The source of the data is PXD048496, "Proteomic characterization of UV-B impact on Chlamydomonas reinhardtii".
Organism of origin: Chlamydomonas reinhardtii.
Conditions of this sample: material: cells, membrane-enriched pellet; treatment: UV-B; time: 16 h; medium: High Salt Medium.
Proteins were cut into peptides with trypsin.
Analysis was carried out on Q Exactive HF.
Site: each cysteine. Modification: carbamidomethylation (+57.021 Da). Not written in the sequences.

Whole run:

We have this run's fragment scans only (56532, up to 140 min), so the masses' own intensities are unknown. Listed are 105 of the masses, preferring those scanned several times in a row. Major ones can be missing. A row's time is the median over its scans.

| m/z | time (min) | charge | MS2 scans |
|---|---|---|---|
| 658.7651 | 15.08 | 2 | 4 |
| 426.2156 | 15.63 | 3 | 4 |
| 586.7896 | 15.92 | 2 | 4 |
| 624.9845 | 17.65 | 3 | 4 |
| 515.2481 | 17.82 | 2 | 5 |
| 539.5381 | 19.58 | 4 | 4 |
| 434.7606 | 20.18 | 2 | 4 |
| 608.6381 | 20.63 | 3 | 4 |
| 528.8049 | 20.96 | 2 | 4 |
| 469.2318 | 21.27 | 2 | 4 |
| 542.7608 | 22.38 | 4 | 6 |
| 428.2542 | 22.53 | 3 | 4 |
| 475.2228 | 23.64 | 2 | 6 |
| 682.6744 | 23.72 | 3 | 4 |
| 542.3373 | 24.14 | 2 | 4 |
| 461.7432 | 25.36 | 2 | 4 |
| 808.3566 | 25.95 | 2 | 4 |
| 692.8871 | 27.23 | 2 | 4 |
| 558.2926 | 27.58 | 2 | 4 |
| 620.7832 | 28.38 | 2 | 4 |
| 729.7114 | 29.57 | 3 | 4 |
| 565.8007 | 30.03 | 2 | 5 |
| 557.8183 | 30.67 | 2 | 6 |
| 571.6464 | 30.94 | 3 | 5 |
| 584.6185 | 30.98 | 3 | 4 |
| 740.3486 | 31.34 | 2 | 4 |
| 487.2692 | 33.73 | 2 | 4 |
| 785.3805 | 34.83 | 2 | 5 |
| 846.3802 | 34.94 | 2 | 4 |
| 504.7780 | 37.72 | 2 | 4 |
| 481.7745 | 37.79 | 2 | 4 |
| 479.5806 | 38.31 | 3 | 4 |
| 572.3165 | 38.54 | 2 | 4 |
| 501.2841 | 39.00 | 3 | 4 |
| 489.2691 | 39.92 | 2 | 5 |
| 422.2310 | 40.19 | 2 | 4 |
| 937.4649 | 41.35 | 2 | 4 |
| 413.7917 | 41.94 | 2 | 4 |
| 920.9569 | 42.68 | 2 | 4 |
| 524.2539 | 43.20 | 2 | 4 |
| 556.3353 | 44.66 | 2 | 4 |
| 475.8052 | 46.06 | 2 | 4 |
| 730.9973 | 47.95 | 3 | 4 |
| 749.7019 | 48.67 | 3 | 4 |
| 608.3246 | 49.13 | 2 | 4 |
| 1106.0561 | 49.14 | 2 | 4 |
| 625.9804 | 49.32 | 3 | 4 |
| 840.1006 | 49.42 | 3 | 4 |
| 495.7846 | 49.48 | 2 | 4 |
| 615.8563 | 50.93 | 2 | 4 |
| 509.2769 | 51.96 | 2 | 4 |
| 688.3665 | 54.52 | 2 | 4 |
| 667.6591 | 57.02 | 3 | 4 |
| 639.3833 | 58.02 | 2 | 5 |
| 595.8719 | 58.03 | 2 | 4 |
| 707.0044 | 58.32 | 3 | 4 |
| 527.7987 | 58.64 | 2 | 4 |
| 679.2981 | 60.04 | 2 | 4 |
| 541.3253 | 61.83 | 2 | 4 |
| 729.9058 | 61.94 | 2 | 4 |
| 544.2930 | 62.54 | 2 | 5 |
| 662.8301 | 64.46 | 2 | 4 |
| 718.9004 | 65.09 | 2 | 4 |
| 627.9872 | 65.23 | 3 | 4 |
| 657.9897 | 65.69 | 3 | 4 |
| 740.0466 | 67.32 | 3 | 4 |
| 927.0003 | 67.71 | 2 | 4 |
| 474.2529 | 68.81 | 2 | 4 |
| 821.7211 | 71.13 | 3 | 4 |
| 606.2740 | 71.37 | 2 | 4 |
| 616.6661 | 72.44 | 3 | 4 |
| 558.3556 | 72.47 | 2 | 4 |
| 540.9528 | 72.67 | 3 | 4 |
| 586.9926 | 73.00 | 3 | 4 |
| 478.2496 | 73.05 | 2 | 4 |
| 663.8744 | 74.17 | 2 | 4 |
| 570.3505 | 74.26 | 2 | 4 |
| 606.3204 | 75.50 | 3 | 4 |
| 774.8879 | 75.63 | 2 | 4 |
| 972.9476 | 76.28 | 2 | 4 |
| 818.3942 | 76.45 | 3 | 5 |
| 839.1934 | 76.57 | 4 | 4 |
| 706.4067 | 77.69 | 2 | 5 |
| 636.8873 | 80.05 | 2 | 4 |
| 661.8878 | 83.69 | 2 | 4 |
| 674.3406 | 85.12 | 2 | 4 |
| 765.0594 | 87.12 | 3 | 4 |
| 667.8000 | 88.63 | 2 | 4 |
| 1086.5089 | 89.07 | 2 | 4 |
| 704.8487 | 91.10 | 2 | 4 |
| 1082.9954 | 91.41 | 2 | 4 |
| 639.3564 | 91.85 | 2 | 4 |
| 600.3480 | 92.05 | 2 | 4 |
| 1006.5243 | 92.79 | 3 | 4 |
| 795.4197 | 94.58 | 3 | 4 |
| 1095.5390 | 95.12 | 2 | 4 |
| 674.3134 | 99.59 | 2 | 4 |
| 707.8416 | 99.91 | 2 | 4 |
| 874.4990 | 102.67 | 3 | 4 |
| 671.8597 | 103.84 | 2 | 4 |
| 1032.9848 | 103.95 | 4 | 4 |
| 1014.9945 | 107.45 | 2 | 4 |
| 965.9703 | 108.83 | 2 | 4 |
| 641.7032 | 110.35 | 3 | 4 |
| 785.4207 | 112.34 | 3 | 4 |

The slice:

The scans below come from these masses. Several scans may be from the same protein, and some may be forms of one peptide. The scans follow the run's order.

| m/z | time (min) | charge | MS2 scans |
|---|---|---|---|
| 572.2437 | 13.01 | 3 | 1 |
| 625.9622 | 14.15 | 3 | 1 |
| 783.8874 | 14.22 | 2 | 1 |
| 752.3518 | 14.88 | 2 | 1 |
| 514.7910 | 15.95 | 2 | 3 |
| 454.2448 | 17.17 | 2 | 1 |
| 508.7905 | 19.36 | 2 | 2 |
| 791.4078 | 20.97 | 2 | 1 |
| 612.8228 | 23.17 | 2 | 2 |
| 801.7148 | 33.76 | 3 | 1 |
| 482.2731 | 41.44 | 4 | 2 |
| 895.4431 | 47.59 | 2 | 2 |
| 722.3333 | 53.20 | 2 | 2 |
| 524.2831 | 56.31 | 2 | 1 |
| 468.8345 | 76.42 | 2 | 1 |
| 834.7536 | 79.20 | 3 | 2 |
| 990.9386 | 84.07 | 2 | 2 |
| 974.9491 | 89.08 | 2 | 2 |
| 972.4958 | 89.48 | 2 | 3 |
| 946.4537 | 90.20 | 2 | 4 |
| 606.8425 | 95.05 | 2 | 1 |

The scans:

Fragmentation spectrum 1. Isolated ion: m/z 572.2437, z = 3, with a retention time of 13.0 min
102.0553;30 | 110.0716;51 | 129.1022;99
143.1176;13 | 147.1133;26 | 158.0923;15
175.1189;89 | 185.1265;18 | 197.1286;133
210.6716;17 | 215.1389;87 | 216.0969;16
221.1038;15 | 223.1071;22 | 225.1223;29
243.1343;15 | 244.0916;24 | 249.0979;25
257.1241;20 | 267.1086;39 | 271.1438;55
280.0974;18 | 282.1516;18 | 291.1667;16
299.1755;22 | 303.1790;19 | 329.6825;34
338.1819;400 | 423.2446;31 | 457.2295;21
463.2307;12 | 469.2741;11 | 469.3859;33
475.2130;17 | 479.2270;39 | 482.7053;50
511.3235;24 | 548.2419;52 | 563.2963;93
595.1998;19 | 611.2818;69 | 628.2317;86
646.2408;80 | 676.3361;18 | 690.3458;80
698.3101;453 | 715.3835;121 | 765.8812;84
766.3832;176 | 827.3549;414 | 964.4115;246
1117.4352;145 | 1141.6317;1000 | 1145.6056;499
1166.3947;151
Possible peptides: {"EIESYEHESASDYR": 0.99}
Protein: Golgi apparatus protein 1 (CHLRE_12g503500v5, A0A2K3D338)
Identified fragments: y(6) 698.31, y(7) 827.35, y(2) 338.18, y(8) 964.41, y(1) 175.12, a(2) 215.14, y(5) 611.28, immonium H 110.07, y(8)^2 482.71, a(1) 102.06, b(2)-18 225.12, y(1)-17 158.09, b(2) 243.13

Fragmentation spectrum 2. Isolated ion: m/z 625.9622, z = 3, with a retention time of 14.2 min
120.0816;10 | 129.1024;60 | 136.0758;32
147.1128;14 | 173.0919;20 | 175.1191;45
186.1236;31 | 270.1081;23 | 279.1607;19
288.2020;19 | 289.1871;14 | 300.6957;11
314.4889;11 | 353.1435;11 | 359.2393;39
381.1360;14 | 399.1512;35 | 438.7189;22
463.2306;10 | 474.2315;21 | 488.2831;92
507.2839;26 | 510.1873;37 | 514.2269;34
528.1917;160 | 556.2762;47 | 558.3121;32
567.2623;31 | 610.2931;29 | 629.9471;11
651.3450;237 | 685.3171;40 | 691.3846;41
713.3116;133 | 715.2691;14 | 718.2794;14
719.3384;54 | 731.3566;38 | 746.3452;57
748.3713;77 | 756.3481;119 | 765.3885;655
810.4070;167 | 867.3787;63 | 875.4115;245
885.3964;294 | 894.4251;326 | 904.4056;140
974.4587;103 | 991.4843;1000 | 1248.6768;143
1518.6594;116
Possible peptides: {"ATGKPGDEEPENYEALR": 0.99}
Protein: NAD(P)-binding domain-containing protein (CHLRE_13g578650v5, A0A2K3D072)
Identified fragments: y(8) 991.48, y(6) 765.39, y(7) 894.43, b(9) 885.40, y(5) 651.35, int(PGDEE) 528.19, b(8) 756.35, y(13) 1518.66, y(8)-17 974.46, y(4) 488.28, y(6)-17 748.37, b(9)-18 867.38, y(1) 175.12, y(3) 359.24, int(PGDE) 399.15, immonium Y 136.08, int(GK) 186.12, int(PGD) 270.11, y(7)-18^2 438.72, b(2) 173.09, y(2) 288.20

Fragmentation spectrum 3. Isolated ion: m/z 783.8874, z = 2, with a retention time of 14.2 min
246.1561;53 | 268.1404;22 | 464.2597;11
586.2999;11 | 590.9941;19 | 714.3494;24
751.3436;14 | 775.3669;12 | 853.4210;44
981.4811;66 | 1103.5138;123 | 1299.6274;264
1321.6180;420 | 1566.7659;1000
Possible peptides: {"[Gln->pyro-Glu]-QRPVPYEQPQDAR": 0.90}
Protein: BAT2 N-terminal domain-containing protein (CHLRE_01g013600v5, A0A2K3E5P4)
Identified fragments: prec 1566.77, b(11) 1321.62, y(11) 1299.63, y(9) 1103.51, b(8) 981.48, y(2) 246.16, b(7) 853.42, y(6) 714.35, b(2) 268.14, prec-17^2 775.37, y(5) 586.30, b(4) 464.26

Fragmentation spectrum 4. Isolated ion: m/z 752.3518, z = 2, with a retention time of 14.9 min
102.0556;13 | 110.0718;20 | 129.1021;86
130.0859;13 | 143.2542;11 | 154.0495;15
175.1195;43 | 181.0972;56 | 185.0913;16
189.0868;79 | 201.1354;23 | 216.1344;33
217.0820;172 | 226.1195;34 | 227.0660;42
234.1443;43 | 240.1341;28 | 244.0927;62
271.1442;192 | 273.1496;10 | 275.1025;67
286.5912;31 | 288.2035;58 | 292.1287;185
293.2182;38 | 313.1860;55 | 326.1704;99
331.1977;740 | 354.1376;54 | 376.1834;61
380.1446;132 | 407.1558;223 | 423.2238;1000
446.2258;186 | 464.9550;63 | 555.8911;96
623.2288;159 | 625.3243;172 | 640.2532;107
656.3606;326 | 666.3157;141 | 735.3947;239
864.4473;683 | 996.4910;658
Possible peptides: {"SEYQDQPPLDPSK": 0.99}
Protein: NAD(P)-binding domain-containing protein (CHLRE_13g578650v5, A0A2K3D072)
Identified fragments: int(PPLD) 423.22, y(3) 331.20, y(8)-17 864.45, y(9) 996.49, y(6) 656.36, y(7)-18 735.39, int(YQD) 407.16, y(4) 446.23, int(YQ) 292.13, b(2) 217.08, b(5) 623.23, b(3) 380.14, int(PLD) 326.17, y(1)-18 129.10, a(2) 189.09, int(QD) 244.09, y(3)-18 313.19, y(2) 234.14, int(QP) 226.12, y(2)-18 216.13, int(PS) 185.09, immonium E 102.06, y(1)-17 130.09

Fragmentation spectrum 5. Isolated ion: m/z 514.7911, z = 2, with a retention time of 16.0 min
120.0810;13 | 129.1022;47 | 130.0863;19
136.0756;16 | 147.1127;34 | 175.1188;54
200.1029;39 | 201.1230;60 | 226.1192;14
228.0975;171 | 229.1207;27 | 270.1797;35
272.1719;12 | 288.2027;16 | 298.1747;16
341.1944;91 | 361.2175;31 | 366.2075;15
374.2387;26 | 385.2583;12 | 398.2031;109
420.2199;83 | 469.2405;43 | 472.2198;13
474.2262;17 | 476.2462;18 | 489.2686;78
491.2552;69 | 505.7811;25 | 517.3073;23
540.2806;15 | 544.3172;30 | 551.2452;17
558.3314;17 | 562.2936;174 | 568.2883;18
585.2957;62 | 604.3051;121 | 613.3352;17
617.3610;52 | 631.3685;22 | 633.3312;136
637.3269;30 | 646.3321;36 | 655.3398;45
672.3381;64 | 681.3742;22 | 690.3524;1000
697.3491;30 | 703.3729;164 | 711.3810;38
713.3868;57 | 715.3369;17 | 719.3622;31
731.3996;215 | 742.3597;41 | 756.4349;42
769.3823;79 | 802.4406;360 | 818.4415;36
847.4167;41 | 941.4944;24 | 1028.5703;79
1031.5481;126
Possible peptides: {"[Formyl]-LGVNKDNLK": 0.85}
Protein: Chlorophyll a-b binding protein, chloroplastic (CHLRE_12g508750v5, A8IKC8)
Identified fragments: y(6) 731.40, prec 1028.57, b(7) 769.38, y(4) 489.27, y(6)-18 713.39, y(5) 617.36, y(1)-18 129.10, b(6) 655.34, a(3) 270.18, y(1) 147.11, b(6)-18 637.33, y(3) 374.24, prec-18^2 505.78, y(1)-17 130.09, b(3) 298.17, y(6)^2 366.21

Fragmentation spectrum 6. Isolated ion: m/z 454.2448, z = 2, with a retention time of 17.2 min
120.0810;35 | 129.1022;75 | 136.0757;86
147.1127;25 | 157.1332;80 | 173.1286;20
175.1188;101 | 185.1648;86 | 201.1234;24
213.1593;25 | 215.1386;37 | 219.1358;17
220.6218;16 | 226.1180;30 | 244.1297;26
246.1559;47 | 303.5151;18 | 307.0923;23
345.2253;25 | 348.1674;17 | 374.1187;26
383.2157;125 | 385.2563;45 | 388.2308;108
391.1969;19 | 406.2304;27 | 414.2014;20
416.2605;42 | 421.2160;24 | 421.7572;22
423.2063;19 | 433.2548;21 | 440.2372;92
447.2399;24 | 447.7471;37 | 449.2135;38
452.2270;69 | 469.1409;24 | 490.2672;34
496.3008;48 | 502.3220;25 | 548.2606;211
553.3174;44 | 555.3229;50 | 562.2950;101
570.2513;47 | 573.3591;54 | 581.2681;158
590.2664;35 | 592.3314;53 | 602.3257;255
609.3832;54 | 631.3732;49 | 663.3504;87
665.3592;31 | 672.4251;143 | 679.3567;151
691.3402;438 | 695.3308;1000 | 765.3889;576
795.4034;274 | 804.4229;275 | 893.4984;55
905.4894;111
Possible peptides: {"VIFCAAAR": 0.95}
Protein: NAD(P)-binding domain-containing protein (CHLRE_13g578650v5, A0A2K3D072)
Identified fragments: y(6) 695.33, y(5) 548.26, y(4) 388.23, y(1) 175.12, a(2) 185.16, y(2) 246.16, immonium F 120.08, b(2) 213.16, y(6)^2 348.17

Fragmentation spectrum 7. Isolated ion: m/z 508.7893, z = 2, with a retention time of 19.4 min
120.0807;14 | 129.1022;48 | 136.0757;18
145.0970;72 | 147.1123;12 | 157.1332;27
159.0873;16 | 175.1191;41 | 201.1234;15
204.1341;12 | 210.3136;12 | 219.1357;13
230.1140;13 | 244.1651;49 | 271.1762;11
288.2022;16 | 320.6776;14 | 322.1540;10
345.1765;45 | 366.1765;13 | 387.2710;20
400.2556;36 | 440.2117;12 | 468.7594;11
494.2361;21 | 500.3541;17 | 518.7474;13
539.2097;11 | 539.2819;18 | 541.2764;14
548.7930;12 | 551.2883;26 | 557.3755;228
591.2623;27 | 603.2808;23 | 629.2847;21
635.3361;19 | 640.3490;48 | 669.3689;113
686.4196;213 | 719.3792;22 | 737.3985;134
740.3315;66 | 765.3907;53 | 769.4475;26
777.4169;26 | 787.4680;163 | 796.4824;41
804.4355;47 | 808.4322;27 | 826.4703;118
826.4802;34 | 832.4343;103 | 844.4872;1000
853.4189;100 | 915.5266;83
Possible peptides: {"TAGTEGLVLR": 0.99}
Protein: NAD(P)-binding domain-containing protein (CHLRE_13g578650v5, A0A2K3D072)
Identified fragments: y(8) 844.49, y(5) 557.38, y(6) 686.42, y(7) 787.47, y(9) 915.53, a(2) 145.10, y(1) 175.12, y(8)-18 826.48, y(3) 387.27, y(4) 500.35, y(2) 288.20, b(3) 230.11, y(2)-17 271.18

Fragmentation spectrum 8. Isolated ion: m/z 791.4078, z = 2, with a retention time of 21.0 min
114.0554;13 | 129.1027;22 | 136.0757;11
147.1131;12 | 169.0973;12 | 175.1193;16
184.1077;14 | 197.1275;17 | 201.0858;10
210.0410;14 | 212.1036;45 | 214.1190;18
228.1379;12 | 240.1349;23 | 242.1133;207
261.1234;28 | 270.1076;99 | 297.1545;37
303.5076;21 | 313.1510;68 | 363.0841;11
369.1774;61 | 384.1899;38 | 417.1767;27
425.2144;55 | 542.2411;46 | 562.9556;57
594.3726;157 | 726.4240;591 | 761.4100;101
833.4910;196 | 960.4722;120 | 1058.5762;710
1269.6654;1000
Possible peptides: {"[Acetyl]-AQAPNPTVDELEKK": 0.90}
Protein: Small nuclear ribonucleoprotein Sm D2 (CHLRE_10g453450v5, A8I074)
Identified fragments: y(11) 1269.67, y(9) 1058.58, b(2) 242.11, y(6) 761.41, b(3) 313.15, int(PN) 212.10, int(QAP) 297.15, y(1)-18 129.10, a(2) 214.12, int(PN-28) 184.11, b(1) 114.06, int(AP) 169.10, y(1) 147.11

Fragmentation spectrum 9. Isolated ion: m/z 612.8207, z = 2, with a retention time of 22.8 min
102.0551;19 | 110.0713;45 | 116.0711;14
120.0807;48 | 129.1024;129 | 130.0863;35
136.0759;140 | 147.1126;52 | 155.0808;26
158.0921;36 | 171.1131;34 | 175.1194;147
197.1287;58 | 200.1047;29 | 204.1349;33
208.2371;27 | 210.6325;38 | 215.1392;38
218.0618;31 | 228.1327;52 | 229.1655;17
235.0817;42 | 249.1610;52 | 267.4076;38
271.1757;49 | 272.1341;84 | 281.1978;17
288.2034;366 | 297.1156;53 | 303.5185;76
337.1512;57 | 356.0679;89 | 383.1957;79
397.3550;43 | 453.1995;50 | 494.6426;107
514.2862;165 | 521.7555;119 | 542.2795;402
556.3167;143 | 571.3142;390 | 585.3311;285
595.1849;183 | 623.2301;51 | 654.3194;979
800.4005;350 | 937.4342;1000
Possible peptides: {"[Formyl]-SRPGIDPADLR": 0.35}
Protein: NAD(P)-binding domain-containing protein (CHLRE_13g578650v5, A0A2K3D072), if the peptide is right
Identified fragments: b(9) 937.43, b(6) 654.32, y(5) 571.31, y(2) 288.20, y(1) 175.12, b(2) 272.13, y(2)-17 271.18, y(1)-17 158.09, int(GI) 171.11, int(PG) 155.08

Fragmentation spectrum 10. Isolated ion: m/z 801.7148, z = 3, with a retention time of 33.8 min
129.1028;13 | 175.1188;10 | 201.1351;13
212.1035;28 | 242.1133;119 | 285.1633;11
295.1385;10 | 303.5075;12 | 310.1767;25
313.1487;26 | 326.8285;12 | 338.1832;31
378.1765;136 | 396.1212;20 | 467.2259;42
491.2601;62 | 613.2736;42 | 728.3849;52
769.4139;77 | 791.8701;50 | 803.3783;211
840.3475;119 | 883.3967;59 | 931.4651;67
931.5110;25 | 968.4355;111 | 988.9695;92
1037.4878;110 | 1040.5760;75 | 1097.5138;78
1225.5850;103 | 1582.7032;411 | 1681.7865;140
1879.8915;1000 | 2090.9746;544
Relative to scan 8, the neutral mass is about 821.32 Da heavier. The peaks in common include scan 8's b(2) and b(3). Moved by the same mass: that scan's y(1) to 968.44 (y(7) here), y(6) to 1582.70 (y(12) here), y(9) to 1879.89 (y(15) here), y(11) to 2090.97 (y(17) here).
Possible peptides: {"[Acetyl]-AQAPNPTVDELEKKEEDEYR": 0.99}
Protein: Small nuclear ribonucleoprotein Sm D2 (CHLRE_10g453450v5, A8I074)
Identified fragments: y(15) 1879.89, y(17) 2090.97, y(12) 1582.70, y(13) 1681.79, y(6) 840.35, b(2) 242.11, y(7) 968.44, y(17)-17^2 1037.49, y(9) 1225.59, y(16)-17^2 988.97, y(14)-17^2 883.40, y(12)^2 791.87, y(3) 467.23, y(2) 338.18, int(PN) 212.10, b(3) 313.15, b(3)-18 295.14, y(1) 175.12

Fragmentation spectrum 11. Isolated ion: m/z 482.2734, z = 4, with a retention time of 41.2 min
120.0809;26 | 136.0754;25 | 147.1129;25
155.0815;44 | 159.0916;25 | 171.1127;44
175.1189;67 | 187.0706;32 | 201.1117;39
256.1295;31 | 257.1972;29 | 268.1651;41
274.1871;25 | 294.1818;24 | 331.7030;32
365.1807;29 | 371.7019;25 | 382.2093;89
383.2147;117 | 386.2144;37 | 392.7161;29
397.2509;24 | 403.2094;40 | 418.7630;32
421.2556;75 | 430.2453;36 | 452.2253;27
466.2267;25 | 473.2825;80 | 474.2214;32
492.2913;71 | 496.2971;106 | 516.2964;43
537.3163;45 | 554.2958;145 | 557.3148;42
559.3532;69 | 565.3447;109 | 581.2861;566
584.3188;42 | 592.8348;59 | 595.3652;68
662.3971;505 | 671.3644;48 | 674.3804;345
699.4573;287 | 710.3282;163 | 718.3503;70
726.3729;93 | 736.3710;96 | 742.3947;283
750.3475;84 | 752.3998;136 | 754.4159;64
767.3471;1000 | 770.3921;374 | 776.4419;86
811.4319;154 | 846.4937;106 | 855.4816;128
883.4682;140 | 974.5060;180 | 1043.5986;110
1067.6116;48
Possible peptides: {"AVGYVLATPAQLGPNDVLK": 0.90}
Protein: Leucine-rich repeat-containing N-terminal plant-type domain-containing protein (CHLRE_17g720300v5, A0A2K3CQ89)
Identified fragments: b(7) 674.38, y(7) 742.39, y(8) 855.48, b(2) 171.11, y(1) 147.11, y(7)^2 371.70, immonium Y 136.08

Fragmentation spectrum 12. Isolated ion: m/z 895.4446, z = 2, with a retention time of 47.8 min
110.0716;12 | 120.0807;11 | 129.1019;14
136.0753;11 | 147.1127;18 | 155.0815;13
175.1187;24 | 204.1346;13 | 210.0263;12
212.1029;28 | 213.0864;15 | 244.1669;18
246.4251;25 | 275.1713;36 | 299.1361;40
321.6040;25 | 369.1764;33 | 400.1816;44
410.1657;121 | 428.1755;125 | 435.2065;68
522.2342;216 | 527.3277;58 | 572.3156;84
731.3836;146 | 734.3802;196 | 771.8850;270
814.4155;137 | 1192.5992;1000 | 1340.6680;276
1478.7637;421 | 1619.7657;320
Possible peptides: {"AVPGGSEPDFVLVSCAGK": 0.90}
Protein: NAD(P)-binding domain-containing protein (CHLRE_13g578650v5, A0A2K3D072)
Identified fragments: y(11) 1192.60, y(16) 1619.77, y(5) 522.23, y(7) 734.38, int(PGGSE) 428.18, y(4) 435.21, int(PGGS) 299.14, y(3) 275.17, int(PGG) 212.10, y(1) 147.11, int(PD) 213.09, y(1)-18 129.10, y(2) 204.13, int(PG) 155.08, immonium F 120.08

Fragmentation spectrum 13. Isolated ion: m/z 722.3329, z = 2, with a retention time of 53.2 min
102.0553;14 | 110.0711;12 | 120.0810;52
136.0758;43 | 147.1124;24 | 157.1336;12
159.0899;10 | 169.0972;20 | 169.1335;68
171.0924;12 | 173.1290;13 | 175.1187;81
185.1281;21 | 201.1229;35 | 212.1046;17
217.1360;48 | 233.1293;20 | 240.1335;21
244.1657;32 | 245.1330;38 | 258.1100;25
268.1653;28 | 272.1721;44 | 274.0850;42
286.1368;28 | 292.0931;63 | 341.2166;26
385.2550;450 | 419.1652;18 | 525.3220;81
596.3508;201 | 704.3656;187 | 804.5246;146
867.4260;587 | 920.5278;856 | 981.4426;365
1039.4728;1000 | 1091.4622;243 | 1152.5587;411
Possible peptides: {"GSM[Oxidation]LGDYGFDPLR": 0.99}
Protein: Chlorophyll a-b binding protein, chloroplastic (CHLRE_12g508750v5, A8IKC8)
Identified fragments: y(9) 1039.47, y(7) 867.43, y(3) 385.26, y(10) 1152.56, y(6) 704.37, y(1) 175.12, b(3) 292.09, immonium F 120.08, immonium Y 136.08, b(3)-18 274.09, int(LGD) 286.14

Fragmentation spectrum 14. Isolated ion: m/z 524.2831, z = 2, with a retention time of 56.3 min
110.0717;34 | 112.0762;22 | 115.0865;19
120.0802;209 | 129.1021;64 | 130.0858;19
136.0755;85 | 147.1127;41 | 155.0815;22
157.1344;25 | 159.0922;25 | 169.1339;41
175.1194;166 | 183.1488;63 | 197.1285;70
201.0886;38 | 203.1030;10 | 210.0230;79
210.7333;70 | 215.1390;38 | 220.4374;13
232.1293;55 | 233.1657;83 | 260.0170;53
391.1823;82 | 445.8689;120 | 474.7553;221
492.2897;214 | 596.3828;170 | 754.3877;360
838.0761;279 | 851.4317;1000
Possible peptides: {"VPPFDFAVR": 0.80}
Protein: sphinganine-1-phosphate aldolase (CHLRE_03g155051v5, A0A2K3DVY2), if the peptide is right
Identified fragments: y(7) 851.43, y(6) 754.39, y(8)^2 474.76, y(4) 492.29, immonium F 120.08, y(1) 175.12, b(2) 197.13, a(2) 169.13

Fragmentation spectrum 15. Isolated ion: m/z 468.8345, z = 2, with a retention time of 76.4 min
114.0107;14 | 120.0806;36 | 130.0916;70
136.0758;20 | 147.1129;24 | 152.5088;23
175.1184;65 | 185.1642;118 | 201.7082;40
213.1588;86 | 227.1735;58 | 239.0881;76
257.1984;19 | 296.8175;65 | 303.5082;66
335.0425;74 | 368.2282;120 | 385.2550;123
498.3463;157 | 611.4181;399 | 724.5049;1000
Possible peptides: {"VLLLLPLR": 0.85}
Protein: U3 small nucleolar RNA-associated protein 25 (CHLRE_04g218300v5, A0A2K3DU20)
Identified fragments: y(6) 724.50, y(5) 611.42, y(3) 385.26, y(3)-17 368.23, a(2) 185.16, b(2) 213.16, y(1) 175.12, int(LL) 227.17

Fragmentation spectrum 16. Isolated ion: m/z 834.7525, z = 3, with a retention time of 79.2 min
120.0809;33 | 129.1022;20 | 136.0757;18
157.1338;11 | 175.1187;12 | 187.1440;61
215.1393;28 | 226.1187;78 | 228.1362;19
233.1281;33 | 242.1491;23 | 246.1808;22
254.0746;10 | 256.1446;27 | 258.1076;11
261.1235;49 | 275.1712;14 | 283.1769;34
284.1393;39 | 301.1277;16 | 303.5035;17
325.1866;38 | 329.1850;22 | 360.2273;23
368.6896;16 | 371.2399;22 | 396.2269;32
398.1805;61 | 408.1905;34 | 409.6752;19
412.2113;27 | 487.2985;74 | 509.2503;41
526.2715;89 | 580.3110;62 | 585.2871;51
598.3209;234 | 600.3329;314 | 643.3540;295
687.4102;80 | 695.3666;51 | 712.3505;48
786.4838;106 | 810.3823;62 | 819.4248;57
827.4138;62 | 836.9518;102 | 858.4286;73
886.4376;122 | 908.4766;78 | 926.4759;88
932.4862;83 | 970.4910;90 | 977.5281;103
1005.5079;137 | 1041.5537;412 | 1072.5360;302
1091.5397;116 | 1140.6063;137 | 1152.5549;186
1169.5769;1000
Possible peptides: {"TLNPGKESVPYFPWNEPWNKV": 0.99}
Protein: Chlorophyll a-b binding protein, chloroplastic (CHLRE_12g508750v5, A8IKC8)
Identified fragments: y(9) 1169.58, y(8) 1072.54, y(5) 643.35, int(PGKESV) 598.32, y(9)-17 1152.55, y(7) 886.44, b(9) 926.48, b(9)-18 908.48, b(8) 827.41, int(PWN) 398.18, a(2) 187.14, y(9)^2 585.29, int(PY) 261.12, int(PW) 284.14, int(LNP) 325.19, int(PYF) 408.19, int(PGK) 283.18, int(PY-28) 233.13, immonium F 120.08, b(2) 215.14, int(PW-28) 256.14, y(3) 360.23, y(2) 246.18, b(3) 329.19, int(LN) 228.14, immonium Y 136.08, int(WN) 301.13

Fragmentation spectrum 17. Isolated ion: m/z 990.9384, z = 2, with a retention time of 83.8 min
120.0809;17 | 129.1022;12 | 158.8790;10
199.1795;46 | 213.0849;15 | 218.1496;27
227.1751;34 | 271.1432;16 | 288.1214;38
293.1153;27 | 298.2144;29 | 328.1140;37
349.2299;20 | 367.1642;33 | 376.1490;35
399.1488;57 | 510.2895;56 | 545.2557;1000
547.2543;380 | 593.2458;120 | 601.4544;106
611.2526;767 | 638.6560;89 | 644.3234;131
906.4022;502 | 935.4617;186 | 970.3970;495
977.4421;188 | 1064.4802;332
Possible peptides: unidentified

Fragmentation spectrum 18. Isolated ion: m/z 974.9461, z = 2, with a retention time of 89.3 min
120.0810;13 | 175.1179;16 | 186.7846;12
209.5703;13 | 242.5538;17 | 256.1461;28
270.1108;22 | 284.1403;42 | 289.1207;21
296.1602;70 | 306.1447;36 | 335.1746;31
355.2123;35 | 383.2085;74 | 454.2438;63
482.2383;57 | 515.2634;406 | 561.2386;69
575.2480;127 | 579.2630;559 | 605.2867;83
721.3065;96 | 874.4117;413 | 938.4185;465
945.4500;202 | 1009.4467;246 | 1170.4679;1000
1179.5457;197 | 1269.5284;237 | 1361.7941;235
Possible peptides: {"TGETGFLSFAPFDPM[Oxidation]GMK": 0.55}
Protein: Chlorophyll a-b binding protein, chloroplastic (CHLRE_12g508750v5, A8IKC8), if the peptide is right
Identified fragments: y(5) 579.26, y(8) 938.42, y(8)-64 874.41, y(5)-64 515.26, y(9) 1009.45, y(9)-64 945.45, y(11)-64 1179.55, b(6)-18 575.25, int(TGF) 306.14, y(3) 335.17, b(3)-18 270.11, immonium F 120.08

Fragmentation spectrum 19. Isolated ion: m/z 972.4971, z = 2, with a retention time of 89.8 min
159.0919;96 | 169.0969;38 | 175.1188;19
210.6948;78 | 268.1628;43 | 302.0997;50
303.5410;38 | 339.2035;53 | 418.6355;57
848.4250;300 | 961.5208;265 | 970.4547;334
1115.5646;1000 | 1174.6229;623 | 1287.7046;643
Possible peptides: {"DADGANLLNVINPYELGR": 0.90}
Protein: NAD(P)-binding domain-containing protein (CHLRE_13g578650v5, A0A2K3D072)
Identified fragments: y(11) 1287.70, y(10) 1174.62, y(7) 848.43, b(3) 302.10, y(1) 175.12

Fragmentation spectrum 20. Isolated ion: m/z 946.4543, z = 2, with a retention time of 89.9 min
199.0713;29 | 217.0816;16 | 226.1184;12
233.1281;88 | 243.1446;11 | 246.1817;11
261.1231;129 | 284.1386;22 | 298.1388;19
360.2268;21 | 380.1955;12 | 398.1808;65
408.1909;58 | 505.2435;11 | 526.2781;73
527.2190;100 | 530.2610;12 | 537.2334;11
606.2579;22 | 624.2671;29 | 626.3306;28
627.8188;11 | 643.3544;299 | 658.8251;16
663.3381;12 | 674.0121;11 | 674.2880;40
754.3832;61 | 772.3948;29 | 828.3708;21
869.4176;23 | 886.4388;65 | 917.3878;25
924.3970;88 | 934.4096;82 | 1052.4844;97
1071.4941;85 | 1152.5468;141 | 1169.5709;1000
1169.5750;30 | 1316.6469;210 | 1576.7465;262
Against scan 16, this peptide measures about 610.34 Da lighter. Recurring here: scan 16's y(2), y(3), y(5), y(7) and y(9).
Possible peptides: {"ESVPYFPWNEPWNKV": 0.99}
Protein: Chlorophyll a-b binding protein, chloroplastic (CHLRE_12g508750v5, A8IKC8)
Identified fragments: y(5) 643.35, y(12) 1576.75, y(10) 1316.65, y(9)-17 1152.55, int(PWNK) 526.28, y(7) 886.44, int(PWN) 398.18, y(6)-18 754.38, int(PYF) 408.19, y(9) 1169.58, y(6) 772.39, b(2)-18 199.07, y(5)-17 626.33, y(7)-17 869.42, y(3) 360.23, b(3)-18 298.14, b(2) 217.08, y(10)^2 658.83, y(2) 246.18, int(PYFP) 505.24

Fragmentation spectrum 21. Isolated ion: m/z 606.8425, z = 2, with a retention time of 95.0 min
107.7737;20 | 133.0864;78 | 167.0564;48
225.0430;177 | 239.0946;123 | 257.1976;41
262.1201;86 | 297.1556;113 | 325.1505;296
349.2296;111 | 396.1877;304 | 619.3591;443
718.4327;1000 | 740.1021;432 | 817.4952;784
Possible peptides: {"[Gln->pyro-Glu]-QAAAAVVMTLVR": 0.90}
Protein: TROVE domain-containing protein (CHLRE_17g726850v5, A0A2K3CQP7)
Identified fragments: y(6) 718.43, y(7) 817.50, y(5) 619.36, b(5) 396.19, b(4) 325.15, a(4) 297.16

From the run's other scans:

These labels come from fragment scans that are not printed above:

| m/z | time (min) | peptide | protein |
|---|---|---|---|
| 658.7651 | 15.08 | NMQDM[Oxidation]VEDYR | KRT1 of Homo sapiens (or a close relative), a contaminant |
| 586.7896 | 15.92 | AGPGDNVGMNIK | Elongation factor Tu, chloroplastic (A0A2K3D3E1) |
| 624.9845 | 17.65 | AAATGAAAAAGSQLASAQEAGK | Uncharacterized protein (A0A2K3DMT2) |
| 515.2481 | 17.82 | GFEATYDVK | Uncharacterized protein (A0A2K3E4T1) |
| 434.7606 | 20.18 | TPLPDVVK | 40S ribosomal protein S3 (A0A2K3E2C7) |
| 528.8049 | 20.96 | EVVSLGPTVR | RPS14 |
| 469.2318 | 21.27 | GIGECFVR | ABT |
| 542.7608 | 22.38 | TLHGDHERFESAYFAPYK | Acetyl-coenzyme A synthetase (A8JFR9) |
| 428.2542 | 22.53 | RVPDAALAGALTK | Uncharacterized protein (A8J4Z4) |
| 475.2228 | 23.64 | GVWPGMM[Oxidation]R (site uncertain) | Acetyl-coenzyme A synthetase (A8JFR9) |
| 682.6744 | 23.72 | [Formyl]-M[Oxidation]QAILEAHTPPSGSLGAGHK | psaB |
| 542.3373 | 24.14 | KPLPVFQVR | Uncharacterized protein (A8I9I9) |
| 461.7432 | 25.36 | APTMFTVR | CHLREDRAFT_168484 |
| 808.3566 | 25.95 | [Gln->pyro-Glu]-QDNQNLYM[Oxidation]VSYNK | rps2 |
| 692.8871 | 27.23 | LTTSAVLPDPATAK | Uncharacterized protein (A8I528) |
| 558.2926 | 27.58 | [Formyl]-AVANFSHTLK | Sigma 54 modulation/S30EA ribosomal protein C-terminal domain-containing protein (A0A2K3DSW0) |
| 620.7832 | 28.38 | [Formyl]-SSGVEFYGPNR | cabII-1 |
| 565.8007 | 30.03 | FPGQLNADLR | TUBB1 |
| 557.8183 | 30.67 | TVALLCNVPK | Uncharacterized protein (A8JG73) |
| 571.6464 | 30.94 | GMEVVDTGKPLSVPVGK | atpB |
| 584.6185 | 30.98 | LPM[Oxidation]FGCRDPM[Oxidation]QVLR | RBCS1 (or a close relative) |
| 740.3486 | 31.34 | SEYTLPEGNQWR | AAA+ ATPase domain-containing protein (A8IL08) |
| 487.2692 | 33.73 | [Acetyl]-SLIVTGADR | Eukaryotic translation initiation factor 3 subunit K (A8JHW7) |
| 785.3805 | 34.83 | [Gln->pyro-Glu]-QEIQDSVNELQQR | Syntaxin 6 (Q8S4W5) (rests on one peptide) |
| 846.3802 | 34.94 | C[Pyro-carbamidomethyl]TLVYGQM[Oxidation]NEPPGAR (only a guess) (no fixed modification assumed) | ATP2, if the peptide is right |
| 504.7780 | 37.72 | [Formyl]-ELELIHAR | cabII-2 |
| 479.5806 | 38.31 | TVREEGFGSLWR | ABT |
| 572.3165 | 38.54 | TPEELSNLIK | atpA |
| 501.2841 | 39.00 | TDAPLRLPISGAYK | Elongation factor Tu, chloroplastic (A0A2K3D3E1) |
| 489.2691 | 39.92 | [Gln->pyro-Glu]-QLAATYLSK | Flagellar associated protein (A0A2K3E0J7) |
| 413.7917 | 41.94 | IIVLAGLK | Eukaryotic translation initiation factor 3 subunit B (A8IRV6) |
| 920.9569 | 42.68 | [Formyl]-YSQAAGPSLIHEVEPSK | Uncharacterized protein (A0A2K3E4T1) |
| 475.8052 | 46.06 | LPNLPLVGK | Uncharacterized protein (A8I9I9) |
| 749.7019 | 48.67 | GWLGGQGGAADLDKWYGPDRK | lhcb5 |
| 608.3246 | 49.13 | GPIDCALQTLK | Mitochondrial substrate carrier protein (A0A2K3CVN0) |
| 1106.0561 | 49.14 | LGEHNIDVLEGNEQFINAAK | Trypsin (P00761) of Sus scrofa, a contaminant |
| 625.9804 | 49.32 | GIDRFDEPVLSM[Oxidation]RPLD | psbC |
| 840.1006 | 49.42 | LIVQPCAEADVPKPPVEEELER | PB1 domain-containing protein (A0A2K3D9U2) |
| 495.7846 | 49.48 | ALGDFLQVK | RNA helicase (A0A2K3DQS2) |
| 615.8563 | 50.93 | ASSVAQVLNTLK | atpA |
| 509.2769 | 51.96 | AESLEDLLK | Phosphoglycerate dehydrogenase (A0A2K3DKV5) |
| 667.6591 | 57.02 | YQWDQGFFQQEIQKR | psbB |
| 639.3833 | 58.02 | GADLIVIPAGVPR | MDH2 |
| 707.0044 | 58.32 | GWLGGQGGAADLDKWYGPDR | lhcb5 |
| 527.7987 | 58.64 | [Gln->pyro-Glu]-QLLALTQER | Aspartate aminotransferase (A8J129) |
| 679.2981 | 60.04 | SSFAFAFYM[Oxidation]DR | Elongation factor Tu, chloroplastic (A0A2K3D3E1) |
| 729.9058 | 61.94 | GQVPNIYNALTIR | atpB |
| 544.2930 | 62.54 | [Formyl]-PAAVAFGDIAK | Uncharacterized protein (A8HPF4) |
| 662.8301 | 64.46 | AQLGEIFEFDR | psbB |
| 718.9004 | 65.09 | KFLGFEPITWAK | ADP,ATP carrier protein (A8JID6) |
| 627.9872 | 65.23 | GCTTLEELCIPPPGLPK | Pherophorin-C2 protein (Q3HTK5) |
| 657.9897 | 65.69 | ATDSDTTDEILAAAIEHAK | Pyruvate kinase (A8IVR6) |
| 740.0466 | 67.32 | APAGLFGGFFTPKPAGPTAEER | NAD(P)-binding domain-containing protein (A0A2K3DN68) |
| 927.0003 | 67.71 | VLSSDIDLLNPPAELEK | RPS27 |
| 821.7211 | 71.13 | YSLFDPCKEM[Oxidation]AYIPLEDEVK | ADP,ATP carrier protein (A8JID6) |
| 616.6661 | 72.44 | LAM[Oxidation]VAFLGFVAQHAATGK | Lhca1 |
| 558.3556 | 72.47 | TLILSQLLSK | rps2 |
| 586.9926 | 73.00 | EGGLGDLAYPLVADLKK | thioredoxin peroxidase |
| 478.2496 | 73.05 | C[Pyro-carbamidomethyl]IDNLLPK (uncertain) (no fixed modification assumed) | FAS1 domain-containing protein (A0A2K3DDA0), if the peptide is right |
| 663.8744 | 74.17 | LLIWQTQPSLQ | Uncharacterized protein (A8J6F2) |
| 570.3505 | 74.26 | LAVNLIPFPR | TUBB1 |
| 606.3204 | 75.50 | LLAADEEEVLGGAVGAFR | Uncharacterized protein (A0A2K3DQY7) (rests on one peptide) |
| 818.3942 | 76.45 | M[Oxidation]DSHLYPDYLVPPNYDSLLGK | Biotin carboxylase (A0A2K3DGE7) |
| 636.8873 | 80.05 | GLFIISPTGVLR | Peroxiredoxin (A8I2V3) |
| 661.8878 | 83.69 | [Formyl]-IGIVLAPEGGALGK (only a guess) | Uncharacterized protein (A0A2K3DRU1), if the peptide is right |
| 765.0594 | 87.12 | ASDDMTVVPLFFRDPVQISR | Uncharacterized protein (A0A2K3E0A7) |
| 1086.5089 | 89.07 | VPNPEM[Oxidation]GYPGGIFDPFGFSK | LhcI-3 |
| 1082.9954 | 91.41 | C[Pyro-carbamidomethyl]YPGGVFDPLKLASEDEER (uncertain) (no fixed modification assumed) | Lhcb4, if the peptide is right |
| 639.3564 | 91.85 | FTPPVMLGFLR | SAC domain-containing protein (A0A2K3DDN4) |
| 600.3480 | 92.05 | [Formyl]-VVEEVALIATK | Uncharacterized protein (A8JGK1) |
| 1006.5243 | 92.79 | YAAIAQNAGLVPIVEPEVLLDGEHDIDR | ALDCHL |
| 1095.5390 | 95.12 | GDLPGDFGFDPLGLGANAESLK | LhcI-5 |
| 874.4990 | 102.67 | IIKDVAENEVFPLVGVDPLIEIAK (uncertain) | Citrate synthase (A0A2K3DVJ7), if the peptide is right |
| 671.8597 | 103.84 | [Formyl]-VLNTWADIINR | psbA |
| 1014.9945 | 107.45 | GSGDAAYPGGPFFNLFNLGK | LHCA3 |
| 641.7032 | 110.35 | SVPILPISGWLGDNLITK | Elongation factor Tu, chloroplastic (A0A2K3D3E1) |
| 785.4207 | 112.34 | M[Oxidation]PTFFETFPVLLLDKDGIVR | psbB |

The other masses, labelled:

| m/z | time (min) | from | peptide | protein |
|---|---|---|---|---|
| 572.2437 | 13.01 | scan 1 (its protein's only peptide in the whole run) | EIESYEHESASDYR | Golgi apparatus protein 1 (A0A2K3D338) (rests on one peptide) |
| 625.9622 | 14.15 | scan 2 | ATGKPGDEEPENYEALR | NAD(P)-binding domain-containing protein (A0A2K3D072) |
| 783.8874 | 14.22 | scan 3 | [Gln->pyro-Glu]-QRPVPYEQPQDAR | BAT2 N-terminal domain-containing protein (A0A2K3E5P4) |
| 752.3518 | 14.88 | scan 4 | SEYQDQPPLDPSK | NAD(P)-binding domain-containing protein (A0A2K3D072) |
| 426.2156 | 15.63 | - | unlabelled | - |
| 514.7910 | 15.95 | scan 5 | [Formyl]-LGVNKDNLK | Chlorophyll a-b binding protein, chloroplastic (A8IKC8) |
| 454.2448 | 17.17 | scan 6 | VIFCAAAR | NAD(P)-binding domain-containing protein (A0A2K3D072) |
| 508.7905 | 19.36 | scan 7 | TAGTEGLVLR | NAD(P)-binding domain-containing protein (A0A2K3D072) |
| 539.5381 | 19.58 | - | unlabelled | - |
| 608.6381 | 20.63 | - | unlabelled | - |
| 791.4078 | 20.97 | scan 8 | [Acetyl]-AQAPNPTVDELEKK | Small nuclear ribonucleoprotein Sm D2 (A8I074) |
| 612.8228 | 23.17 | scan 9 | [Formyl]-SRPGIDPADLR (only a guess) | NAD(P)-binding domain-containing protein (A0A2K3D072), if the peptide is right |
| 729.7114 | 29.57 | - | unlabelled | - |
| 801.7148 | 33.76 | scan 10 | [Acetyl]-AQAPNPTVDELEKKEEDEYR | Small nuclear ribonucleoprotein Sm D2 (A8I074) |
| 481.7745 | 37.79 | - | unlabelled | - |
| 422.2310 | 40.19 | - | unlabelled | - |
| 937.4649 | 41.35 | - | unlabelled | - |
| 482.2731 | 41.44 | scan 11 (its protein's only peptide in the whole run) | AVGYVLATPAQLGPNDVLK | Leucine-rich repeat-containing N-terminal plant-type domain-containing protein (A0A2K3CQ89) (rests on one peptide) |
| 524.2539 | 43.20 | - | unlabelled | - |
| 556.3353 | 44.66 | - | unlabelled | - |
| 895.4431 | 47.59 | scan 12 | AVPGGSEPDFVLVSCAGK | NAD(P)-binding domain-containing protein (A0A2K3D072) |
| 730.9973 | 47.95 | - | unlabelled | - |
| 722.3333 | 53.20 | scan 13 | GSM[Oxidation]LGDYGFDPLR | Chlorophyll a-b binding protein, chloroplastic (A8IKC8) |
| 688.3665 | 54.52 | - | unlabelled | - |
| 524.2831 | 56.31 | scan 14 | VPPFDFAVR (uncertain) | sphinganine-1-phosphate aldolase (A0A2K3DVY2), if the peptide is right |
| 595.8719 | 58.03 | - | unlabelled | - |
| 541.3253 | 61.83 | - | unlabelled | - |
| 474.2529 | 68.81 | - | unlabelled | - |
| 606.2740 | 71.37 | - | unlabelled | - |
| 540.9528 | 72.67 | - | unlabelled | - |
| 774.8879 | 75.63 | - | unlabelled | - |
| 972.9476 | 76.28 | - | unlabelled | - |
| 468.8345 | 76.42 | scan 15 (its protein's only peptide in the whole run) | VLLLLPLR | U3 small nucleolar RNA-associated protein 25 (A0A2K3DU20) (rests on one peptide) |
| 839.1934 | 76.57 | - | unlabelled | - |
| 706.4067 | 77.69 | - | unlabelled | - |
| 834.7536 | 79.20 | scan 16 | TLNPGKESVPYFPWNEPWNKV | Chlorophyll a-b binding protein, chloroplastic (A8IKC8) |
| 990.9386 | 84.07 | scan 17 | unlabelled | - |
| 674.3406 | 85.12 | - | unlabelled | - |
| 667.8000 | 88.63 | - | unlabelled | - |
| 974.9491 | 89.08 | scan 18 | TGETGFLSFAPFDPM[Oxidation]GMK (uncertain) | Chlorophyll a-b binding protein, chloroplastic (A8IKC8), if the peptide is right |
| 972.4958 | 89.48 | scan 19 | DADGANLLNVINPYELGR | NAD(P)-binding domain-containing protein (A0A2K3D072) |
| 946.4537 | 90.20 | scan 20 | ESVPYFPWNEPWNKV | Chlorophyll a-b binding protein, chloroplastic (A8IKC8) |
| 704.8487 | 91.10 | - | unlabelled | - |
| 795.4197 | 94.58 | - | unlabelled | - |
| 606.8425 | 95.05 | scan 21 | [Gln->pyro-Glu]-QAAAAVVMTLVR | TROVE domain-containing protein (A0A2K3CQP7) |
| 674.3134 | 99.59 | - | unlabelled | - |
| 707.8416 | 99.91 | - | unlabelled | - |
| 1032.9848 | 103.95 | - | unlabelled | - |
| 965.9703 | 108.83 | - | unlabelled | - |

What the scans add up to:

- Scans 2, 4, 6, 7, 12 and 19: 6 peptides of NAD(P)-binding domain-containing protein (CHLRE_13g578650v5, A0A2K3D072). These scans cover residues 42-58, 83-100, 215-222, 352-361, 403-415 and 469-486 of its 610 residues. Scan 9 may belong here too.
- Scans 5, 13, 16 and 20: 4 peptides of Chlorophyll a-b binding protein, chloroplastic (CHLRE_12g508750v5, A8IKC8). These scans cover residues 43-64 and 226-246 of its 246 residues. Scan 18 may belong here too.
- Scans 8 and 10: 2 peptides of Small nuclear ribonucleoprotein Sm D2 (CHLRE_10g453450v5, A8I074). These scans cover residues 2-21 of its 110 residues.